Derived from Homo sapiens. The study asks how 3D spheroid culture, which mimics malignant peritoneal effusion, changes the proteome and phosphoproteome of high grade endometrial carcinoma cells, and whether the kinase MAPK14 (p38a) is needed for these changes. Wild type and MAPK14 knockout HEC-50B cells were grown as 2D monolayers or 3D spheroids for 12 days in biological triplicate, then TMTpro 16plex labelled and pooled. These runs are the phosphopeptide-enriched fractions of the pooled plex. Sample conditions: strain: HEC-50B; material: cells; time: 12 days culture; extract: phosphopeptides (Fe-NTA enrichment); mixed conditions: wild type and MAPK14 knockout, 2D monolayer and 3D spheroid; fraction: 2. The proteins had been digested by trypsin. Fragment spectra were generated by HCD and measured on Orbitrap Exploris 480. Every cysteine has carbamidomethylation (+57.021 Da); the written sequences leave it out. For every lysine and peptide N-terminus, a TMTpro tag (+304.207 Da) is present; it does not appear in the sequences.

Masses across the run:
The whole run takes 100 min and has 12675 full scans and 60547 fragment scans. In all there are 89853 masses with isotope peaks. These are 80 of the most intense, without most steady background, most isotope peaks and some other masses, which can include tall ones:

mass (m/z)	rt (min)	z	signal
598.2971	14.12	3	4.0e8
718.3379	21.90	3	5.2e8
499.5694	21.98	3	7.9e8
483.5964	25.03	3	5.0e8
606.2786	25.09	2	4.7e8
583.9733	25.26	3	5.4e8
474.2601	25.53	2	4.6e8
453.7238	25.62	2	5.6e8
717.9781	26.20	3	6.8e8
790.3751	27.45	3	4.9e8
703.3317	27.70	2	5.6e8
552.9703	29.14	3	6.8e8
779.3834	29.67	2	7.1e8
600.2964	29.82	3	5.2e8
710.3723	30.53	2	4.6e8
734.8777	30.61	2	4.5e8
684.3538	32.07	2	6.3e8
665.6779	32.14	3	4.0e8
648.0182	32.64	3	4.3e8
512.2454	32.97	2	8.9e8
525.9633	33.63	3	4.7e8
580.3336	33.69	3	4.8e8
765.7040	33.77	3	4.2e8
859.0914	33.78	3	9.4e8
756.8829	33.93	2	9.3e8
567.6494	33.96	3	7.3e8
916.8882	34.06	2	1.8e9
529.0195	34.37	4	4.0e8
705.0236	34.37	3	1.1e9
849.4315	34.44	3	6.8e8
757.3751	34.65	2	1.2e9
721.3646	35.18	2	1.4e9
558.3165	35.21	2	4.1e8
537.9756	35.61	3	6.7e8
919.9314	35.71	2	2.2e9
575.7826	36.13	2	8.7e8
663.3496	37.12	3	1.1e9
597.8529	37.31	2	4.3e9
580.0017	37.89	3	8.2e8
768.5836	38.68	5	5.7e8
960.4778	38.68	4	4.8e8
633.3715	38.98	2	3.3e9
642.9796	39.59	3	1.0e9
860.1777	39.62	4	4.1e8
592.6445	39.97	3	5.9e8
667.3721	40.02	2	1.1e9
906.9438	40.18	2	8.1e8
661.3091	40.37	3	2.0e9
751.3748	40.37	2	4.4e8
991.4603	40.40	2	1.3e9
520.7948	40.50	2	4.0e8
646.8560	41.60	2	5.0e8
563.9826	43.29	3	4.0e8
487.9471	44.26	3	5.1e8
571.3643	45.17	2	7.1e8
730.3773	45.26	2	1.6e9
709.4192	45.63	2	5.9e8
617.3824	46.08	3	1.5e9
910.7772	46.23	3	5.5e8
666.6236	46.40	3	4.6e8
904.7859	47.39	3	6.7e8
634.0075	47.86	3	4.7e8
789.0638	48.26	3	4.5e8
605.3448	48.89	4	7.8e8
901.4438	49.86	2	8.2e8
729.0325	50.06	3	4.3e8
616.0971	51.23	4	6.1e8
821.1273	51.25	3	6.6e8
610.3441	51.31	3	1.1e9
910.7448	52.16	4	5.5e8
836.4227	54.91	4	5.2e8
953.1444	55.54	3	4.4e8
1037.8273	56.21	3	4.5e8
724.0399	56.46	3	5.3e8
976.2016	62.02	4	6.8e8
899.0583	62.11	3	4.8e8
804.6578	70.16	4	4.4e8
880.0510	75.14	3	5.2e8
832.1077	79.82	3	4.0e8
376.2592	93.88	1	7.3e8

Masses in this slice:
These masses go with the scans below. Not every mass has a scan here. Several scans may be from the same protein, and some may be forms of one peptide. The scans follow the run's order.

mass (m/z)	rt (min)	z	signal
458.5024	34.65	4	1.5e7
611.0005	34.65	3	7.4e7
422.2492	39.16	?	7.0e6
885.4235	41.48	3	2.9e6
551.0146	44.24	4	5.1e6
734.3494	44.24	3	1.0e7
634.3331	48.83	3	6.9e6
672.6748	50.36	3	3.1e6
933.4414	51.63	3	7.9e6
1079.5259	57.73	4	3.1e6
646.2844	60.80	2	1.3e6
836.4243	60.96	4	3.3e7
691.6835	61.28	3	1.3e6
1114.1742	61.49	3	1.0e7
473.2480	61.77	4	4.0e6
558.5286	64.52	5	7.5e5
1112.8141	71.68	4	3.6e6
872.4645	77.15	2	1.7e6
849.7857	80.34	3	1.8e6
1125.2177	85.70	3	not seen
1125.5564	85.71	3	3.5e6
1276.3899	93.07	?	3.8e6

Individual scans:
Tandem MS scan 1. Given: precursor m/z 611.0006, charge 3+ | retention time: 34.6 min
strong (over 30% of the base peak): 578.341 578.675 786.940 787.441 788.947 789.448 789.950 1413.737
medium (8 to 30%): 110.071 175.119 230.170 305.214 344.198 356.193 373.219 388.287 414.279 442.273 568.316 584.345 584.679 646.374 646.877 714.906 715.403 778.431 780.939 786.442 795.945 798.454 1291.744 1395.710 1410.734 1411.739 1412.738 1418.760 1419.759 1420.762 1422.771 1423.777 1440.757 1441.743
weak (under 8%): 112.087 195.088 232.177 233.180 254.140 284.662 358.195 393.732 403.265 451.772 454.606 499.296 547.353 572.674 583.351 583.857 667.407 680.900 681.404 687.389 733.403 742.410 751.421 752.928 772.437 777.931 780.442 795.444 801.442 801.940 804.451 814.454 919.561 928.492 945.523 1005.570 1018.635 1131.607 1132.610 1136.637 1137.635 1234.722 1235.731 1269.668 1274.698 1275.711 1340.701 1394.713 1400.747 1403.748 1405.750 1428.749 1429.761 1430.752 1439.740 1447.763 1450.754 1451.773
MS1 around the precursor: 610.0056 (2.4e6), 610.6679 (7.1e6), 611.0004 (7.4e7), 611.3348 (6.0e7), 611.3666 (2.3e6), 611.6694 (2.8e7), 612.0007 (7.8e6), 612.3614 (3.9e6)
Identified fragments:
175.12 y1 +R
373.22 y3 +PT
403.27 y4^2 +K
919.56 y5 +N
1018.64 y6 +V
583.35 y7^2 +F
442.27 b1 +H
499.30 b2 +G
356.19 y3-NH3
451.77 y5-NH3^2
1234.72 y8-H3PO4
1291.74 y9-H3PO4
646.37 y9-H3PO4^2
568.32 b3-H3PO4
284.66 b3-H3PO4^2
358.20 b4-H3PO4^2
814.45 b5-H3PO4
928.49 b6-H3PO4
1440.76 b7-H2O
1441.74 b7-NH3
680.90 b7-H3PO4^2
414.28 a1
578.34 precursor-H3PO4^3
110.07 imm(H)
112.09 imm(R-NH3)
305.21 tag ion
578.68 precursor-H3PO4^3 M+1
583.86 y7^2 M+1
646.88 y9-H3PO4^2 M+1
681.40 b7-H3PO4^2 M+1
1235.73 y8-H3PO4 M+1
Top candidate: HGS[+79.9663]FVNKPTR 99%

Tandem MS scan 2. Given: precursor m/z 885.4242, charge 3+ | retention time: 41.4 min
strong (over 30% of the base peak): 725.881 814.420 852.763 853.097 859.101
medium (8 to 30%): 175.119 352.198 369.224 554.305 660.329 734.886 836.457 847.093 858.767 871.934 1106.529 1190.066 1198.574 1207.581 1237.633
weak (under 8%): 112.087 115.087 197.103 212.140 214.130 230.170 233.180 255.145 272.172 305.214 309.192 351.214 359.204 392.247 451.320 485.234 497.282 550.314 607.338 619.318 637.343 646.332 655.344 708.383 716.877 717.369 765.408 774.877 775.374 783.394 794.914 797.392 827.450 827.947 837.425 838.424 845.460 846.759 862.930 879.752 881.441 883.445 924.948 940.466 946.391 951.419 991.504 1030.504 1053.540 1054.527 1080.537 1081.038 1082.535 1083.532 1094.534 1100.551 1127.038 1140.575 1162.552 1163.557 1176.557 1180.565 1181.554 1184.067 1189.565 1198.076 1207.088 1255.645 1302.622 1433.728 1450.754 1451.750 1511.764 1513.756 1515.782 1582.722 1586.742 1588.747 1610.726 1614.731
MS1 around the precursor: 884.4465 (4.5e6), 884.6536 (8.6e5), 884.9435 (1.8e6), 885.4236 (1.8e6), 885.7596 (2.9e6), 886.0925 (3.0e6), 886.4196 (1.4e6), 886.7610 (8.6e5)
Identified fragments:
175.12 y1 +R
272.17 y2 +P
369.22 y3 +P
497.28 y4 +Q
554.31 y5 +G
717.37 y6 +Y
814.42 y7 +P
774.88 y14^2
392.25 b1 +S
550.31 b3 +GT
607.34 b4 +G
708.38 b5 +T
765.41 b6 +G
991.50 b8 +PE
1106.53 b9 +D
1163.56 b10 +G
660.33 b11^2 +R
837.43 b15^2
255.15 y2-NH3
351.21 y3-H2O
352.20 y3-NH3
797.39 y7-NH3
883.45 y8-H3PO4
940.47 y9-H3PO4
1053.54 y10-H3PO4
1140.58 y11-H3PO4
1237.63 y12-H3PO4
619.32 y12-H3PO4^2
1450.75 y14-H3PO4
725.88 y14-H3PO4^2
783.39 y15-H3PO4^2
924.95 y18-H3PO4^2
1302.62 b11-NH3
871.93 b16-H3PO4^2
1030.50 b19-H3PO4^2
1094.53 b20-H3PO4^2
852.76 precursor-H3PO4^3
879.75 precursor-NH3^3
214.13 GR internal
112.09 imm(R-NH3)
305.21 tag ion
775.37 y14^2 M+1
853.10 precursor-H3PO4^3 M+1
1451.75 y14-H3PO4 M+1
Top candidate: SGTGTGPEDGRPSLGS[+79.9663]PYGQPPR 99%

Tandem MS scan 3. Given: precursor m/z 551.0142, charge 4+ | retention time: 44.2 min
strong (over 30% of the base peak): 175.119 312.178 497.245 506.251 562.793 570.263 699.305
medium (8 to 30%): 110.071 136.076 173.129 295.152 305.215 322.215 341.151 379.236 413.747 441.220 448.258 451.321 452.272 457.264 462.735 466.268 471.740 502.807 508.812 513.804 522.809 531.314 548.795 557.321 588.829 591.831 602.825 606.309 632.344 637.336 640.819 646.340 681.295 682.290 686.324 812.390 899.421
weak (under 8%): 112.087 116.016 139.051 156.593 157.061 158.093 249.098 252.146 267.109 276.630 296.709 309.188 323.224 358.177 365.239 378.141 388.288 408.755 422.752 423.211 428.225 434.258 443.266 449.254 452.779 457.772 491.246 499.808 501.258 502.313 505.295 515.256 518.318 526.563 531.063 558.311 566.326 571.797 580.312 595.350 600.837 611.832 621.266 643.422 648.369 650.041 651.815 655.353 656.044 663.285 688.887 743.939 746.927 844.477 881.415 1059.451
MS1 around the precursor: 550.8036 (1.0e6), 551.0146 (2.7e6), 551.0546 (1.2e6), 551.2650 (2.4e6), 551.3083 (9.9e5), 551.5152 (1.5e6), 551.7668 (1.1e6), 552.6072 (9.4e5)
Identified fragments:
175.12 y1 +R
312.18 y2 +H
156.59 y2^2
441.22 y3 +E
570.26 y4 +E
699.31 y5 +E
812.39 y6 +I
899.42 y7 +S
1059.45 y8 +C
428.23 b4^2
471.74 b5^2 +S
515.26 b6^2 +S
571.80 b7^2 +L
651.82 b8^2 +C
158.09 y1-NH3
295.15 y2-NH3
423.21 y3-H2O
276.63 y4-H2O^2
681.30 y5-H2O
341.15 y5-H2O^2
881.42 y7-H2O
643.42 b3-H3PO4
322.22 b3-H3PO4^2
379.24 b4-H3PO4^2
422.75 b5-H3PO4^2
462.74 b5-H2O^2
466.27 b6-H3PO4^2
506.25 b6-H2O^2
522.81 b7-H3PO4^2
562.79 b7-H2O^2
602.83 b8-H3PO4^2
646.34 b9-H3PO4^2
686.32 b9-H2O^2
249.10 EH-H2O internal
267.11 EH internal
110.07 imm(H)
112.09 imm(R-NH3)
305.22 tag ion
Top candidate: RLS[+79.9663]NSSLCSIEEEHR 99%

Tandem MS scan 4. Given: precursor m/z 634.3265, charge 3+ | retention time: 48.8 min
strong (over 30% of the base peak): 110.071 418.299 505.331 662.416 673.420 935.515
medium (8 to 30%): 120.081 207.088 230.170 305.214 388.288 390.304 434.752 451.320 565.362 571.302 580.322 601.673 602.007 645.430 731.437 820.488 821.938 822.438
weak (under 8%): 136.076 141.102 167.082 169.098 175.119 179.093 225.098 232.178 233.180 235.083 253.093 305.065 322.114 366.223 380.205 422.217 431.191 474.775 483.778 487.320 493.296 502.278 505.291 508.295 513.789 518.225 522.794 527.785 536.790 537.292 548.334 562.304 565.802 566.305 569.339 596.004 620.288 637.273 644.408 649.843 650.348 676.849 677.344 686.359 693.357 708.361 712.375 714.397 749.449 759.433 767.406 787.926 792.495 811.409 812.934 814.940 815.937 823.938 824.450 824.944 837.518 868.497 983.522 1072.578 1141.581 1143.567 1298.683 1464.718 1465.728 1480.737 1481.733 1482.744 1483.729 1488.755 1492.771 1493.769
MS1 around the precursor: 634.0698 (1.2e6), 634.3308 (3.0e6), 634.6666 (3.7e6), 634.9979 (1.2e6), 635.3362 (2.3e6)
Identified fragments:
451.32 y1 +K
565.36 y2 +N
662.42 y3 +P
418.30 b1 +L
505.33 b2 +S
673.42 b4 +PA
820.49 b5 +F
935.52 b6 +D
1072.58 b7 +H
536.79 b7^2
620.29 b8^2 +S[+79.9663]
548.33 y2-NH3
644.41 y3-H2O
731.44 y4-H3PO4
811.41 y4-H2O
366.22 y4-H3PO4^2
868.50 y5-H3PO4
434.75 y5-H3PO4^2
983.52 y6-H3PO4
565.80 y7-H3PO4^2
1298.68 y9-H3PO4
649.84 y9-H3PO4^2
693.36 y10-H3PO4^2
487.32 b2-H2O
527.79 b7-H2O^2
571.30 b8-H3PO4^2
676.85 b10-H3PO4^2
390.30 a1
792.50 a5
601.67 precursor-H3PO4^3
141.10 PA-CO internal
169.10 PA internal
225.10 DH-CO internal
253.09 DH internal
305.07 HS[+79.9663] internal
431.19 PAFD internal
110.07 imm(H)
120.08 imm(F)
305.21 tag ion
537.29 b7^2 M+1
566.31 y7-H3PO4^2 M+1
602.01 precursor-H3PO4^3 M+1
650.35 y9-H3PO4^2 M+1
Top candidate: LSPAFDHS[+79.9663]PNK 90%

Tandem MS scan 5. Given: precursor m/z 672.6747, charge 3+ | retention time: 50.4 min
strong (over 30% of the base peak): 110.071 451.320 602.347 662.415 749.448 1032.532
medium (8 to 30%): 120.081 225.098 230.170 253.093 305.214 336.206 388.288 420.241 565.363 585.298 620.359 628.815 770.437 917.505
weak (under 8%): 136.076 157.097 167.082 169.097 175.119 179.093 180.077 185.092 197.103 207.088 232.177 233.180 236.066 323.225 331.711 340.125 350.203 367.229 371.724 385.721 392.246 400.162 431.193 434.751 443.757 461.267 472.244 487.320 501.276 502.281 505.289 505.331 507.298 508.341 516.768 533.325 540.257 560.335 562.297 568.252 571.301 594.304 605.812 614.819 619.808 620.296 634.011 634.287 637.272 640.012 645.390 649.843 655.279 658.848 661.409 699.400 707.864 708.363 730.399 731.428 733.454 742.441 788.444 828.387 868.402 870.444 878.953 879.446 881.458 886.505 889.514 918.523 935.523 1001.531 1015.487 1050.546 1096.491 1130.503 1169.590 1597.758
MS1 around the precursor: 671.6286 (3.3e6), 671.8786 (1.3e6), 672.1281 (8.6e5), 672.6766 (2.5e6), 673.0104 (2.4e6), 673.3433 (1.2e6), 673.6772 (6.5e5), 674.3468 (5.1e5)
Compared with scan 4, the neutral mass is about 115.04 Da heavier. The peaks in common include scan 4's y1, y2 and y3.
Identified fragments:
451.32 y1 +K
565.36 y2 +N
662.42 y3 +P
331.71 y3^2
749.45 y4 +S
886.51 y5 +H
443.76 y5^2
1001.53 y6 +D
658.85 y9^2 +PAF
420.24 b1 +D
533.33 b2 +L
1015.49 b6
1130.50 b7 +D
634.29 b8^2 +H
645.39 y3-NH3
434.75 y5-H2O^2
649.84 y9-H2O^2
602.35 b3-H3PO4
699.40 b4-H3PO4
770.44 b5-H3PO4
917.51 b6-H3PO4
1032.53 b7-H3PO4
1169.59 b8-H3PO4
585.30 b8-H3PO4^2
628.82 b9-H3PO4^2
392.25 a1
505.33 a2
640.01 precursor-H3PO4^3
157.10 SP-CO internal
167.08 SP-H2O internal
169.10 PA internal
185.09 SP internal
197.10 HS-CO internal
207.09 HS-H2O internal
225.10 HS internal
253.09 DH internal
340.13 DHS internal
400.16 FDH internal
431.19 PAFD internal
568.25 PAFDH internal
655.28 PAFDHS internal
110.07 imm(H)
120.08 imm(F)
305.21 tag ion
Top candidate: DLS[+79.9663]PAFDHSPNK 99%

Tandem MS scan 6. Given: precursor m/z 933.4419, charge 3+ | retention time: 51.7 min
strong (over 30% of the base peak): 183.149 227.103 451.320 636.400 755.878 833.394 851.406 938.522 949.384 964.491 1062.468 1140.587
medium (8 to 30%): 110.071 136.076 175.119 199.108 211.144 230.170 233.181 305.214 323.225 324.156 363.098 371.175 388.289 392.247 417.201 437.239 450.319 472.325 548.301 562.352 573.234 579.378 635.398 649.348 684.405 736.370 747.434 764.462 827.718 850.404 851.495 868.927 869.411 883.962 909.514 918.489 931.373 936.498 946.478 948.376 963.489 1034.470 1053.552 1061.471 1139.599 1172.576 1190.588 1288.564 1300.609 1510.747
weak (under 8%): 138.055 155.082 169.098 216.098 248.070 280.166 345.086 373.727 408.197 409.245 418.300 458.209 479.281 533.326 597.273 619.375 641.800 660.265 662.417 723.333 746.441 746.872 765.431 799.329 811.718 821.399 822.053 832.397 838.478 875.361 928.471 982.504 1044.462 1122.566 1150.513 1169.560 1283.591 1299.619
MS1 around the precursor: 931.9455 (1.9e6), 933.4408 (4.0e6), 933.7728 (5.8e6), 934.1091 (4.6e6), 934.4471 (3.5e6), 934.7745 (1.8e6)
Identified fragments:
451.32 y1 +K
579.38 y2 +Q
636.40 y3 +G
764.46 y4 +Q
851.50 y5 +S
938.52 y6 +S
1053.55 y7 +D
1140.59 y8 +S
1300.61 y9 +C
1510.75 y11 +PL
755.88 y11^2
868.93 y13^2 +PE
392.25 b1 +S
479.28 b2 +S
949.38 b6
1062.47 b7 +I
1288.56 b9 +PE
562.35 y2-NH3
619.38 y3-NH3
747.43 y4-NH3
1122.57 y8-H2O
1283.59 y9-NH3
641.80 y9-H2O^2
746.87 y11-H2O^2
548.30 b3-H3PO4
649.35 b4-H3PO4
851.41 b6-H3PO4
931.37 b6-H2O
964.49 b7-H3PO4
1044.46 b7-H2O
1190.59 b9-H3PO4
1034.47 a7
183.15 IP-CO internal
199.11 PE-CO internal
211.14 IP internal
216.10 SQ internal
227.10 PE internal
248.07 CS internal
324.16 PEP internal
345.09 CSD-H2O internal
363.10 CSD internal
371.18 PLC internal
417.20 TSDI internal
437.24 IPEP internal
458.21 PLCS internal
573.23 PLCSD internal
597.27 PEPLC internal
660.27 PLCSDS internal
305.21 tag ion
Top candidate: SSS[+79.9663]TSDIPEPLCSDSSQGQK 65%; or SSST[+79.9663]SDIPEPLCSDSSQGQK 20%; or SSSTS[+79.9663]DIPEPLCSDSSQGQK 5%; or SS[+79.9663]STSDIPEPLCSDSSQGQK 5%
The doubt is over which residue is modified.

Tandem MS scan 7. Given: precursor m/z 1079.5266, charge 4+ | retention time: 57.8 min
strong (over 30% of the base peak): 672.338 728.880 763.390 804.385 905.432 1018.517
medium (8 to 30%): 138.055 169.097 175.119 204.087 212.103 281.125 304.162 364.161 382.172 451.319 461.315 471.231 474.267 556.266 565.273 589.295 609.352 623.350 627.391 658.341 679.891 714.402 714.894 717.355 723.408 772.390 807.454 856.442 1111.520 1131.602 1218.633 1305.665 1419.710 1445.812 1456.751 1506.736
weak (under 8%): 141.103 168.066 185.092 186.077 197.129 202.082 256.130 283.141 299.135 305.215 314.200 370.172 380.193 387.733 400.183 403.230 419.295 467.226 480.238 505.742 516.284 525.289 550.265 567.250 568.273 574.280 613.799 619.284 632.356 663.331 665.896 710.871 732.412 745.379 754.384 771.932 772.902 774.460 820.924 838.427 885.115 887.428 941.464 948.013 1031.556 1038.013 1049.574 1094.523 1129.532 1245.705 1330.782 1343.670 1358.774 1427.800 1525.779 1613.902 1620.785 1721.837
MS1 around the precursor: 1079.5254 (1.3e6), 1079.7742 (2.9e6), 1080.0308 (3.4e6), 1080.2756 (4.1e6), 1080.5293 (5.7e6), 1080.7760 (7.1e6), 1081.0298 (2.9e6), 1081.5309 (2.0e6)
Identified fragments:
175.12 y1 +R
304.16 y2 +E
403.23 y3 +V
474.27 y4 +A
589.30 y5 +D
717.36 y6 +Q
804.39 y7 +S
905.43 y8 +T
1018.52 y9 +I
1131.60 y10 +L
1218.63 y11 +S
1305.67 y12 +S
1419.71 y13 +N
1506.74 y14 +S
1620.79 y15 +N
1721.84 y16 +T
461.32 b1 +R
480.24 b5^2
574.28 b7^2 +ST
1343.67 b9 +PV
672.34 b9^2
1456.75 b10 +I
728.88 b10^2
772.39 b11^2 +S
820.92 b12^2 +P
856.44 b13^2 +A
887.43 y8-H2O
627.39 b3-H3PO4
314.20 b3-H3PO4^2
774.46 b4-H3PO4
387.73 b4-H3PO4^2
941.46 b5-H2O
471.23 b5-H2O^2
1049.57 b7-H3PO4
1129.53 b7-H2O
525.29 b7-H3PO4^2
565.27 b7-H2O^2
613.80 b8-H2O^2
623.35 b9-H3PO4^2
663.33 b9-H2O^2
1358.77 b10-H3PO4
679.89 b10-H3PO4^2
1445.81 b11-H3PO4
1525.78 b11-H2O
723.41 b11-H3PO4^2
763.39 b11-H2O^2
771.93 b12-H3PO4^2
1613.90 b13-H3PO4
807.45 b13-H3PO4^2
141.10 PA-CO internal
169.10 PA internal
185.09 SP internal
197.13 PV internal
202.08 NS internal
212.10 PN internal
256.13 SPA internal
281.13 PNS-H2O internal
283.14 APN internal
299.14 PNS internal
370.17 APNS internal
380.19 PAPN internal
400.18 PNST internal
467.23 PAPNS internal
568.27 PAPNST internal
305.22 tag ion
Top candidate: RPS[+79.9663]FSSTPVISPAPNSTPANSNTNSNSSLITSQDAVER 98%

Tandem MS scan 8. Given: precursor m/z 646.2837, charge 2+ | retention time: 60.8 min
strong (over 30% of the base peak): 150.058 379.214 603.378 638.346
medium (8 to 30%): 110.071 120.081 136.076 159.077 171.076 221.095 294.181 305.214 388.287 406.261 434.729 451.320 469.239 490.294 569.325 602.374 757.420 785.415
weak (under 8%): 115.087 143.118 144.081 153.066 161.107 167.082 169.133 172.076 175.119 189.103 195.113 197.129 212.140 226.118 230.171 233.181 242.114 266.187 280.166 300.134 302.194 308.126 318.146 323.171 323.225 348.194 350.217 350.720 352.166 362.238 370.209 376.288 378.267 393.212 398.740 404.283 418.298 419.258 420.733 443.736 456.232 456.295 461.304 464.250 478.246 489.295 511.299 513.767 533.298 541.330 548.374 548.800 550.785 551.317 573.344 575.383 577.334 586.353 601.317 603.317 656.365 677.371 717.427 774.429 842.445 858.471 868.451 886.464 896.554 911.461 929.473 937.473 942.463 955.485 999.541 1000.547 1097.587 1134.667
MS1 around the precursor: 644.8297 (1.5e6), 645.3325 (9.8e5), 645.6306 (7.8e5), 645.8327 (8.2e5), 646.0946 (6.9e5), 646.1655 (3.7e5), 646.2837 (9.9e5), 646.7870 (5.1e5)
Identified fragments:
150.06 y1 +M
221.10 y2 +A
308.13 y3 +S
406.26 b1 +T
569.33 b2 +Y
551.32 b2-H2O
638.35 b3-H3PO4
785.42 b4-H3PO4
886.46 b5-H3PO4
378.27 a1
541.33 a2
120.08 imm(F)
136.08 imm(Y)
305.21 tag ion
Top candidate: TYS[+79.9663]FTSAM 90%; or TYSFT[+79.9663]SAM 5%
The doubt is over which residue is modified.

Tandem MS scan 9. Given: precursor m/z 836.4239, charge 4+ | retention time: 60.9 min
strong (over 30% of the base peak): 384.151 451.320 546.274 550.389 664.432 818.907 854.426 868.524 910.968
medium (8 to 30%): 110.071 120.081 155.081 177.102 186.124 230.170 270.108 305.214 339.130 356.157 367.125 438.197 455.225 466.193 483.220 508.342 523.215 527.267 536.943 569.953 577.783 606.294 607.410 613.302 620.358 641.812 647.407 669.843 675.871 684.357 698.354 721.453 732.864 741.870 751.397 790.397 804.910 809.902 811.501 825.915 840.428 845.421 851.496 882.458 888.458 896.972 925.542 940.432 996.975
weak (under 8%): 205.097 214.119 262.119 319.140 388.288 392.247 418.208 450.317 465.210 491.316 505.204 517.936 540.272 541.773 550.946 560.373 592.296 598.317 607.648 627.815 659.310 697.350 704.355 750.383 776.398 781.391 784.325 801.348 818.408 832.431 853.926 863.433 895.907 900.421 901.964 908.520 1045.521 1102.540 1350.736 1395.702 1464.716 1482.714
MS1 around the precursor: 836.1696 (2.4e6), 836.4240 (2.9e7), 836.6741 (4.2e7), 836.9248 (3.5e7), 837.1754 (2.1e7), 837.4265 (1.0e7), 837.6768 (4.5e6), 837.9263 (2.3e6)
Identified fragments: -
Top candidate: no confident match

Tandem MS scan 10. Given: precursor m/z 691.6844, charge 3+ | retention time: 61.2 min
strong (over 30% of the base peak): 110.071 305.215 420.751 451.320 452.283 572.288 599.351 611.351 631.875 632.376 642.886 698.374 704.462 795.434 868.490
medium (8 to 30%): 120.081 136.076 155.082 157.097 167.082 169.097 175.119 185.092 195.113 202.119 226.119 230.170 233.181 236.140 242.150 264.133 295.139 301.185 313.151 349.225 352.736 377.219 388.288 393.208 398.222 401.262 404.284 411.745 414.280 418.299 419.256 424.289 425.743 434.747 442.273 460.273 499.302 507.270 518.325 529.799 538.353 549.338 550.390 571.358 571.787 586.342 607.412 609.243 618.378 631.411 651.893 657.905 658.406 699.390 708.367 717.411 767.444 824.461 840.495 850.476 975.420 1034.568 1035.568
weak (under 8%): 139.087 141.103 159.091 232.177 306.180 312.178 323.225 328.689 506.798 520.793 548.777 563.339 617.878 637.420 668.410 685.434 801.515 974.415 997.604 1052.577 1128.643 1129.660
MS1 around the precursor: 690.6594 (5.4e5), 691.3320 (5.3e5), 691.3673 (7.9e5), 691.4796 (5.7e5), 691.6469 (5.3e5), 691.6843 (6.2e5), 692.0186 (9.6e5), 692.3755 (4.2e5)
Identified fragments:
451.32 y1 +K
611.35 y2 +C
306.18 y2^2
795.43 y4 +PS
398.22 y4^2
452.28 b1 +F
599.35 b2 +F
767.44 b4-H3PO4
868.49 b5-H3PO4
1052.58 b7-H3PO4
424.29 a1
571.36 a2
295.14 PSQ-H2O internal
313.15 PSQ internal
120.08 imm(F)
305.22 tag ion
Top candidate: FFVS[+79.9663]TPSQPSCK 65%; or FFVST[+79.9663]PSQPSCK 30%
The doubt is over which residue is modified.

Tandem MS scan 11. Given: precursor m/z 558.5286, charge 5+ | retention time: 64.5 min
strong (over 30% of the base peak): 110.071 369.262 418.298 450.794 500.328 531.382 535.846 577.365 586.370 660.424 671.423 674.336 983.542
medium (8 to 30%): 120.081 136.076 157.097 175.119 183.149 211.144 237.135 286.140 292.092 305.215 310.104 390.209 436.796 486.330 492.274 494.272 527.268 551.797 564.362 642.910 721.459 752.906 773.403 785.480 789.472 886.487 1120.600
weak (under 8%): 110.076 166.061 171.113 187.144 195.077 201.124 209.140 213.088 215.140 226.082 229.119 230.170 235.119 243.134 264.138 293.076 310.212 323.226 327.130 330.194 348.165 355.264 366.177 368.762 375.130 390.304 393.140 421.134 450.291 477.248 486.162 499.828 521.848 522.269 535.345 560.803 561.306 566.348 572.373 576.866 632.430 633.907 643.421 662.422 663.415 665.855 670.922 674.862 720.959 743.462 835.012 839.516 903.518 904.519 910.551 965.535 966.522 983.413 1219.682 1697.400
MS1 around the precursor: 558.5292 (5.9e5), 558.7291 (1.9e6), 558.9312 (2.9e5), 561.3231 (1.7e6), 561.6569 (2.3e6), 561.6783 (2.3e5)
Identified fragments:
175.12 y1 +R
390.21 y3 +TN
527.27 y4 +H
264.14 y4^2
674.34 y5 +F
773.40 y6 +V
886.49 y7 +L
983.54 y8 +P
492.27 y8^2
1120.60 y9 +H
560.80 y9^2
674.86 y11^2 +EV
752.91 y13^2 +GV
369.26 b1^2 +K
450.79 b2^2 +Y
500.33 b3^2 +V
535.85 b4^2 +A
586.37 b5^2 +T
642.91 b6^2 +L
671.42 b7^2 +G
720.96 b8^2 +V
785.48 b9^2 +E
835.01 b10^2 +V
965.54 y8-H2O
966.52 y8-NH3
551.80 y9-H2O^2
665.86 y11-H2O^2
577.37 b5-H2O^2
633.91 b6-H2O^2
662.42 b7-H2O^2
157.10 GV internal
171.11 VA internal
183.15 PL-CO internal
187.14 TL-CO internal
201.12 VE-CO internal
209.14 VH-CO internal
211.14 PL internal
215.14 TL internal
229.12 VE internal
235.12 HP internal
237.14 VH internal
286.14 GVE internal
310.21 PLV internal
348.17 EVH-H2O internal
366.18 EVH internal
110.07 imm(H)
120.08 imm(F)
136.08 imm(Y)
305.22 tag ion
561.31 y9^2 M+1
Top candidate: KYVATLGVEVHPLVFHTNR 99%

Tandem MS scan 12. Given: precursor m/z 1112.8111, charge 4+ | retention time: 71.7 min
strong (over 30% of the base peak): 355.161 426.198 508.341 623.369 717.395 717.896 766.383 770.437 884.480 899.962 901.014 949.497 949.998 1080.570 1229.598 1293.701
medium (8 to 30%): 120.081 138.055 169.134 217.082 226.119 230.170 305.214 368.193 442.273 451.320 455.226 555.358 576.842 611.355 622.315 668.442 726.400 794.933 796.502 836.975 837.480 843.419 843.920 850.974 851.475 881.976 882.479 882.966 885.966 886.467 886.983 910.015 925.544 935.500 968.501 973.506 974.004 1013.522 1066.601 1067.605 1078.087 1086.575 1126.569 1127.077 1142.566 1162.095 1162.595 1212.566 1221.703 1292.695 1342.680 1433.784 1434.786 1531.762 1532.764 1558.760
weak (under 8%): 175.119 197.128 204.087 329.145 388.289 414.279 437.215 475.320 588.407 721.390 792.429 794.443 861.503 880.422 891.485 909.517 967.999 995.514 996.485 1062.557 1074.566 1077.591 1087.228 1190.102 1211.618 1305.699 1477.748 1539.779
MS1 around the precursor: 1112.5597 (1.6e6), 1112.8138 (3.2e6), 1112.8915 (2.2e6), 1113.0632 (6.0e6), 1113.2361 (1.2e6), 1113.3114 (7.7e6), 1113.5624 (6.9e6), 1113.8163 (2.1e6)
Identified fragments:
451.32 y1 +K
508.34 y2 +G
623.37 y3 +D
770.44 y4 +F
884.48 y5 +N
1013.52 y6 +E
1142.57 y7 +E
1229.60 y8 +S
1342.68 y9 +L
1558.76 y11 +SE
442.27 b1 +H
555.36 b2 +L
668.44 b3 +L
796.50 b4 +Q
925.54 b5 +E
576.84 b7^2 +AR
1531.76 b10 +S[+79.9663]PD
766.38 b10^2
843.42 b12^2 +PG
899.96 b13^2 +I
949.50 b14^2 +V
1126.57 b17^2 +PQE
1162.10 b18^2 +A
995.51 y6-H2O
1212.57 y8-NH3
1221.70 b8-H3PO4
611.36 b8-H3PO4^2
1433.78 b10-H3PO4
717.40 b10-H3PO4^2
850.97 b13-H3PO4^2
1077.59 b17-H3PO4^2
414.28 a1
169.13 VP-CO internal
197.13 VP internal
217.08 SE internal
226.12 PQ internal
329.15 QEA internal
355.16 PQE internal
368.19 PVGN internal
426.20 PQEA internal
455.23 PVGNS internal
622.32 PQEAPV internal
120.08 imm(F)
305.21 tag ion
717.90 b10-H3PO4^2 M+1
843.92 b12^2 M+1
851.48 b13-H3PO4^2 M+1
950.00 b14^2 M+1
1078.09 b17-H3PO4^2 M+1
1127.08 b17^2 M+1
1162.60 b18^2 M+1
1434.79 b10-H3PO4 M+1
1532.76 b10 M+1
Top candidate: HLLQEARS[+79.9663]PDPGIVPQEAPVGNSLSELSEENFDGK 99%

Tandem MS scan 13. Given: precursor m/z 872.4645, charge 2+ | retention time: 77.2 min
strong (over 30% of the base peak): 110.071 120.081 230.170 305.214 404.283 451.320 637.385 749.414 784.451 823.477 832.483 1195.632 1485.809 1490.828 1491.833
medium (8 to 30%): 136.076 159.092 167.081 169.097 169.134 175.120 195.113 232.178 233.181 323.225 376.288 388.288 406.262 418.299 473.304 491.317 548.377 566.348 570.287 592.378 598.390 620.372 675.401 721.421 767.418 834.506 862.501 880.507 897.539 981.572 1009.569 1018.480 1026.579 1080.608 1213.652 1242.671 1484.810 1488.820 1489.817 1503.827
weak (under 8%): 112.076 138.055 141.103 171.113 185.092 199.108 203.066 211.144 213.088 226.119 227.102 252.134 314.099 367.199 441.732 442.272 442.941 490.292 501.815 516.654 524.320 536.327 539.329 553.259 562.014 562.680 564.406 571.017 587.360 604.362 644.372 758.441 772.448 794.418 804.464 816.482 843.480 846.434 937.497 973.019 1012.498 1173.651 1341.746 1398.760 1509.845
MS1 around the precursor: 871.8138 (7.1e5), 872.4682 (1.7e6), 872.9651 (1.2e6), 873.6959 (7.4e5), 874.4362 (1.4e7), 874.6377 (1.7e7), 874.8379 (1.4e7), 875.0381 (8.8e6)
Identified fragments:
451.32 y1 +K
566.35 y2 +D
637.39 y3 +A
784.45 y4 +F
897.54 y5 +L
1026.58 y6 +E
1173.65 y7 +F
404.28 b1 +V
880.51 y5-NH3
1242.67 y8-H3PO4
473.30 b2-H3PO4
620.37 b3-H3PO4
749.41 b4-H3PO4
862.50 b5-H3PO4
1009.57 b6-H3PO4
1080.61 b7-H3PO4
1195.63 b8-H3PO4
376.29 a1
823.48 precursor-H3PO4^2
120.08 imm(F)
305.21 tag ion
Top candidate: VS[+79.9663]FELFADK 99%

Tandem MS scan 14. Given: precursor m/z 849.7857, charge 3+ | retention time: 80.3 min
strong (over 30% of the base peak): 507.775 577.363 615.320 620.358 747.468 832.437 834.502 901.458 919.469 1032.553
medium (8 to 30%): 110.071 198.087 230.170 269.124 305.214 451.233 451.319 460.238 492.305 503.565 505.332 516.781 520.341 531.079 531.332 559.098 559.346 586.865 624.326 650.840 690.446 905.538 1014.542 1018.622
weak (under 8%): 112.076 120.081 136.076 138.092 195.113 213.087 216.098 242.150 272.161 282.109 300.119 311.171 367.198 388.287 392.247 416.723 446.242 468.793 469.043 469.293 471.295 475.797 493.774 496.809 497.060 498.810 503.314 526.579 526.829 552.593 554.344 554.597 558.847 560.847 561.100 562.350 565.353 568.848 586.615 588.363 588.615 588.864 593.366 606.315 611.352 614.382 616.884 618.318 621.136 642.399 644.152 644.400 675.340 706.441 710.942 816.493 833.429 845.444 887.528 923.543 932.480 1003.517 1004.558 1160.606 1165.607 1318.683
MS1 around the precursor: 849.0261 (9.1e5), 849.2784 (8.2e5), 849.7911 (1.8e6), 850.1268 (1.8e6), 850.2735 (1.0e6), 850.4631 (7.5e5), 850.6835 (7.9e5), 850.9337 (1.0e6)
Identified fragments:
451.32 y1 +K
618.32 y2 +S[+79.9663]
675.34 y3 +G
845.44 y5 +GL
932.48 y6 +S
1003.52 y7 +A
392.25 b1 +S
505.33 b2 +I
620.36 b3 +D
832.44 b5 +PD
919.47 b6 +S
1032.55 b7 +I
1160.61 b8 +Q
1318.68 b10 +SA
520.34 y2-H3PO4
577.36 y3-H3PO4
690.45 y4-H3PO4
747.47 y5-H3PO4
834.50 y6-H3PO4
905.54 y7-H3PO4
1018.62 y8-H3PO4
901.46 b6-H2O
1014.54 b7-H2O
1004.56 a7
198.09 QS-H2O internal
213.09 DP internal
216.10 QS internal
242.15 IQ internal
272.16 SAL internal
282.11 PDS-H2O internal
300.12 PDS internal
305.21 tag ion
Top candidate: SIDPDSIQSALLASGLGS[+79.9663]K 90%

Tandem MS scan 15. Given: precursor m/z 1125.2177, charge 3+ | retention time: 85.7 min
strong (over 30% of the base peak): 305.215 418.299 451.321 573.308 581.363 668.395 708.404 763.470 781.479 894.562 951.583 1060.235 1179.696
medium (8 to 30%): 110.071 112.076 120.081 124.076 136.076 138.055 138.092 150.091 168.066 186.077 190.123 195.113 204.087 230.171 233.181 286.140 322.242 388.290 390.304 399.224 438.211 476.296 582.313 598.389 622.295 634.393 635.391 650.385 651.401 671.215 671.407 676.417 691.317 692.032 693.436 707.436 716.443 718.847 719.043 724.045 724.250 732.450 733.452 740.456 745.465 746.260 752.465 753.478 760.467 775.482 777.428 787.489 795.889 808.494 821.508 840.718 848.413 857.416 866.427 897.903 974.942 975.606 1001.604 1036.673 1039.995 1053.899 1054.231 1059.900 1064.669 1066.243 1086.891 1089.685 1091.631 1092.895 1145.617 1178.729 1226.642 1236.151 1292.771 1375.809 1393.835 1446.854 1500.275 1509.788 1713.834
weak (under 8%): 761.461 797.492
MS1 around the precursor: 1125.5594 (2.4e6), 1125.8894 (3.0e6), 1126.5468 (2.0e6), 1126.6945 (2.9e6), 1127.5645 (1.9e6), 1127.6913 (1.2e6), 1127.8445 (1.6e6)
Identified fragments:
451.32 y1 +K
708.40 y3 +PC
622.30 y7^2
418.30 b1 +L
581.36 b2 +Y
668.40 b3 +S
781.48 b4 +L
894.56 b5 +L
951.58 b6 +G
1064.67 b7 +I
1179.70 b8 +D
1292.77 b9 +L
1393.84 b10 +T
777.43 y4-H3PO4
573.31 y7-H3PO4^2
650.39 b3-H2O
763.47 b4-H2O
1375.81 b10-H2O
1446.85 b11-H2O
390.30 a1
1036.67 a7
286.14 GID internal
399.22 LGID internal
136.08 imm(Y)
305.22 tag ion
Top candidate: LYSLLGIDLTAPSNNSS[+79.9663]PRDS[+79.9663]PCK 90%

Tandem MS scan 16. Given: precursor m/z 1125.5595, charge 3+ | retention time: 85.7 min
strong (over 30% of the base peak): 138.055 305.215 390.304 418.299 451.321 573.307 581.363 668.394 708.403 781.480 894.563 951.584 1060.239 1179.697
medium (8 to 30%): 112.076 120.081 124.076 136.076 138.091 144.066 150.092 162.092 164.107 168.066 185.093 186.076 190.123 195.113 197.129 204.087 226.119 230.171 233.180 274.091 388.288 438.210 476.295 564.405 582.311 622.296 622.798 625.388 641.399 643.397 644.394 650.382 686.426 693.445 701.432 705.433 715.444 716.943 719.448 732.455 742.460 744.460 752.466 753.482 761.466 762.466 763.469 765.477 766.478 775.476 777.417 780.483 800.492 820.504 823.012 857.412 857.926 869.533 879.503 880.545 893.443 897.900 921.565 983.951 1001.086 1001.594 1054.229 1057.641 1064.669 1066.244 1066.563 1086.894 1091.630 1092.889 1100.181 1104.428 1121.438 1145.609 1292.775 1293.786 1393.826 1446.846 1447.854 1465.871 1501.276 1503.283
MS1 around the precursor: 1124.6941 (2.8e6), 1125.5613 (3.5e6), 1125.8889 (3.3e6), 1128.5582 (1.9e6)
Identified fragments:
451.32 y1 +K
708.40 y3 +PC
438.21 y4^2 +S[+79.9663]
622.30 y7^2 +PRD
418.30 b1 +L
581.36 b2 +Y
668.39 b3 +S
781.48 b4 +L
894.56 b5 +L
951.58 b6 +G
1064.67 b7 +I
1179.70 b8 +D
1292.78 b9 +L
1393.83 b10 +T
1145.61 y7-H3PO4
573.31 y7-H3PO4^2
650.38 b3-H2O
763.47 b4-H2O
1446.85 b11-H2O
390.30 a1
753.48 a4
185.09 PS internal
136.08 imm(Y)
305.22 tag ion
622.80 y7^2 M+1
1293.79 b9 M+1
1447.85 b11-H2O M+1
Top candidate: LYSLLGIDLTAPSNNSS[+79.9663]PRDS[+79.9663]PCK selected as M+1 90%

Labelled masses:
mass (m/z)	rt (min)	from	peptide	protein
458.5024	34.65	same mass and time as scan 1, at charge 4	HGS[+79.9663]FVNKPTR	SHC1
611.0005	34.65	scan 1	HGS[+79.9663]FVNKPTR	SHC1
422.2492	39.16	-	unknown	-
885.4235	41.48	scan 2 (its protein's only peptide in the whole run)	SGTGTGPEDGRPSLGS[+79.9663]PYGQPPR	PDLIM4 (rests on one peptide)
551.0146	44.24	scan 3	RLS[+79.9663]NSSLCSIEEEHR	RALGAPA2
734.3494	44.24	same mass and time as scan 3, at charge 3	RLS[+79.9663]NSSLCSIEEEHR	RALGAPA2
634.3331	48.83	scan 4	LSPAFDHS[+79.9663]PNK	PTPN2
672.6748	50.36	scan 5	DLS[+79.9663]PAFDHSPNK	PTPN2
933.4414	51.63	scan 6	SSS[+79.9663]TSDIPEPLCSDSSQGQK (site uncertain)	RALGAPA2
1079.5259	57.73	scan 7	RPS[+79.9663]FSSTPVISPAPNSTPANSNTNSNSSLITSQDAVER	SBNO1
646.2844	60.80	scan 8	TYS[+79.9663]FTSAM (site uncertain)	RALGAPA2
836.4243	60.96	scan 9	unknown	-
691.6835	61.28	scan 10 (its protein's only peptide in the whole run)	FFVS[+79.9663]TPSQPSCK (site uncertain)	TRPM7 (rests on one peptide)
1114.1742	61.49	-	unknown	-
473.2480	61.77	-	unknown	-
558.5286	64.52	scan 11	KYVATLGVEVHPLVFHTNR	RAN
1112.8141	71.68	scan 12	HLLQEARS[+79.9663]PDPGIVPQEAPVGNSLSELSEENFDGK	SEC16A
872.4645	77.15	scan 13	VS[+79.9663]FELFADK	PPIA
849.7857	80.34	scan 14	SIDPDSIQSALLASGLGS[+79.9663]K	SBNO1
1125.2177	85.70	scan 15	LYSLLGIDLTAPSNNSS[+79.9663]PRDS[+79.9663]PCK	SBNO1
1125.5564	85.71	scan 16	LYSLLGIDLTAPSNNSS[+79.9663]PRDS[+79.9663]PCK selected as M+1	SBNO1
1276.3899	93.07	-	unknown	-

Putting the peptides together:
- Scans 3, 6 and 8: 3 peptides of Ral GTPase-activating protein subunit alpha-2 (RALGAPA2, Q2PPJ7). These scans cover residues 371-385, 484-491 and 764-783 of its 1873 residues.
- Scans 4 and 5: 2 peptides of Tyrosine-protein phosphatase non-receptor type 2 (PTPN2, P17706). These scans cover residues 296-307 of its 415 residues.
- Scans 7, 14, 15 and 16: 3 peptides of Protein strawberry notch homolog 1 (SBNO1, A3KN83). These scans cover residues 677-700 and 794-850 of its 1393 residues.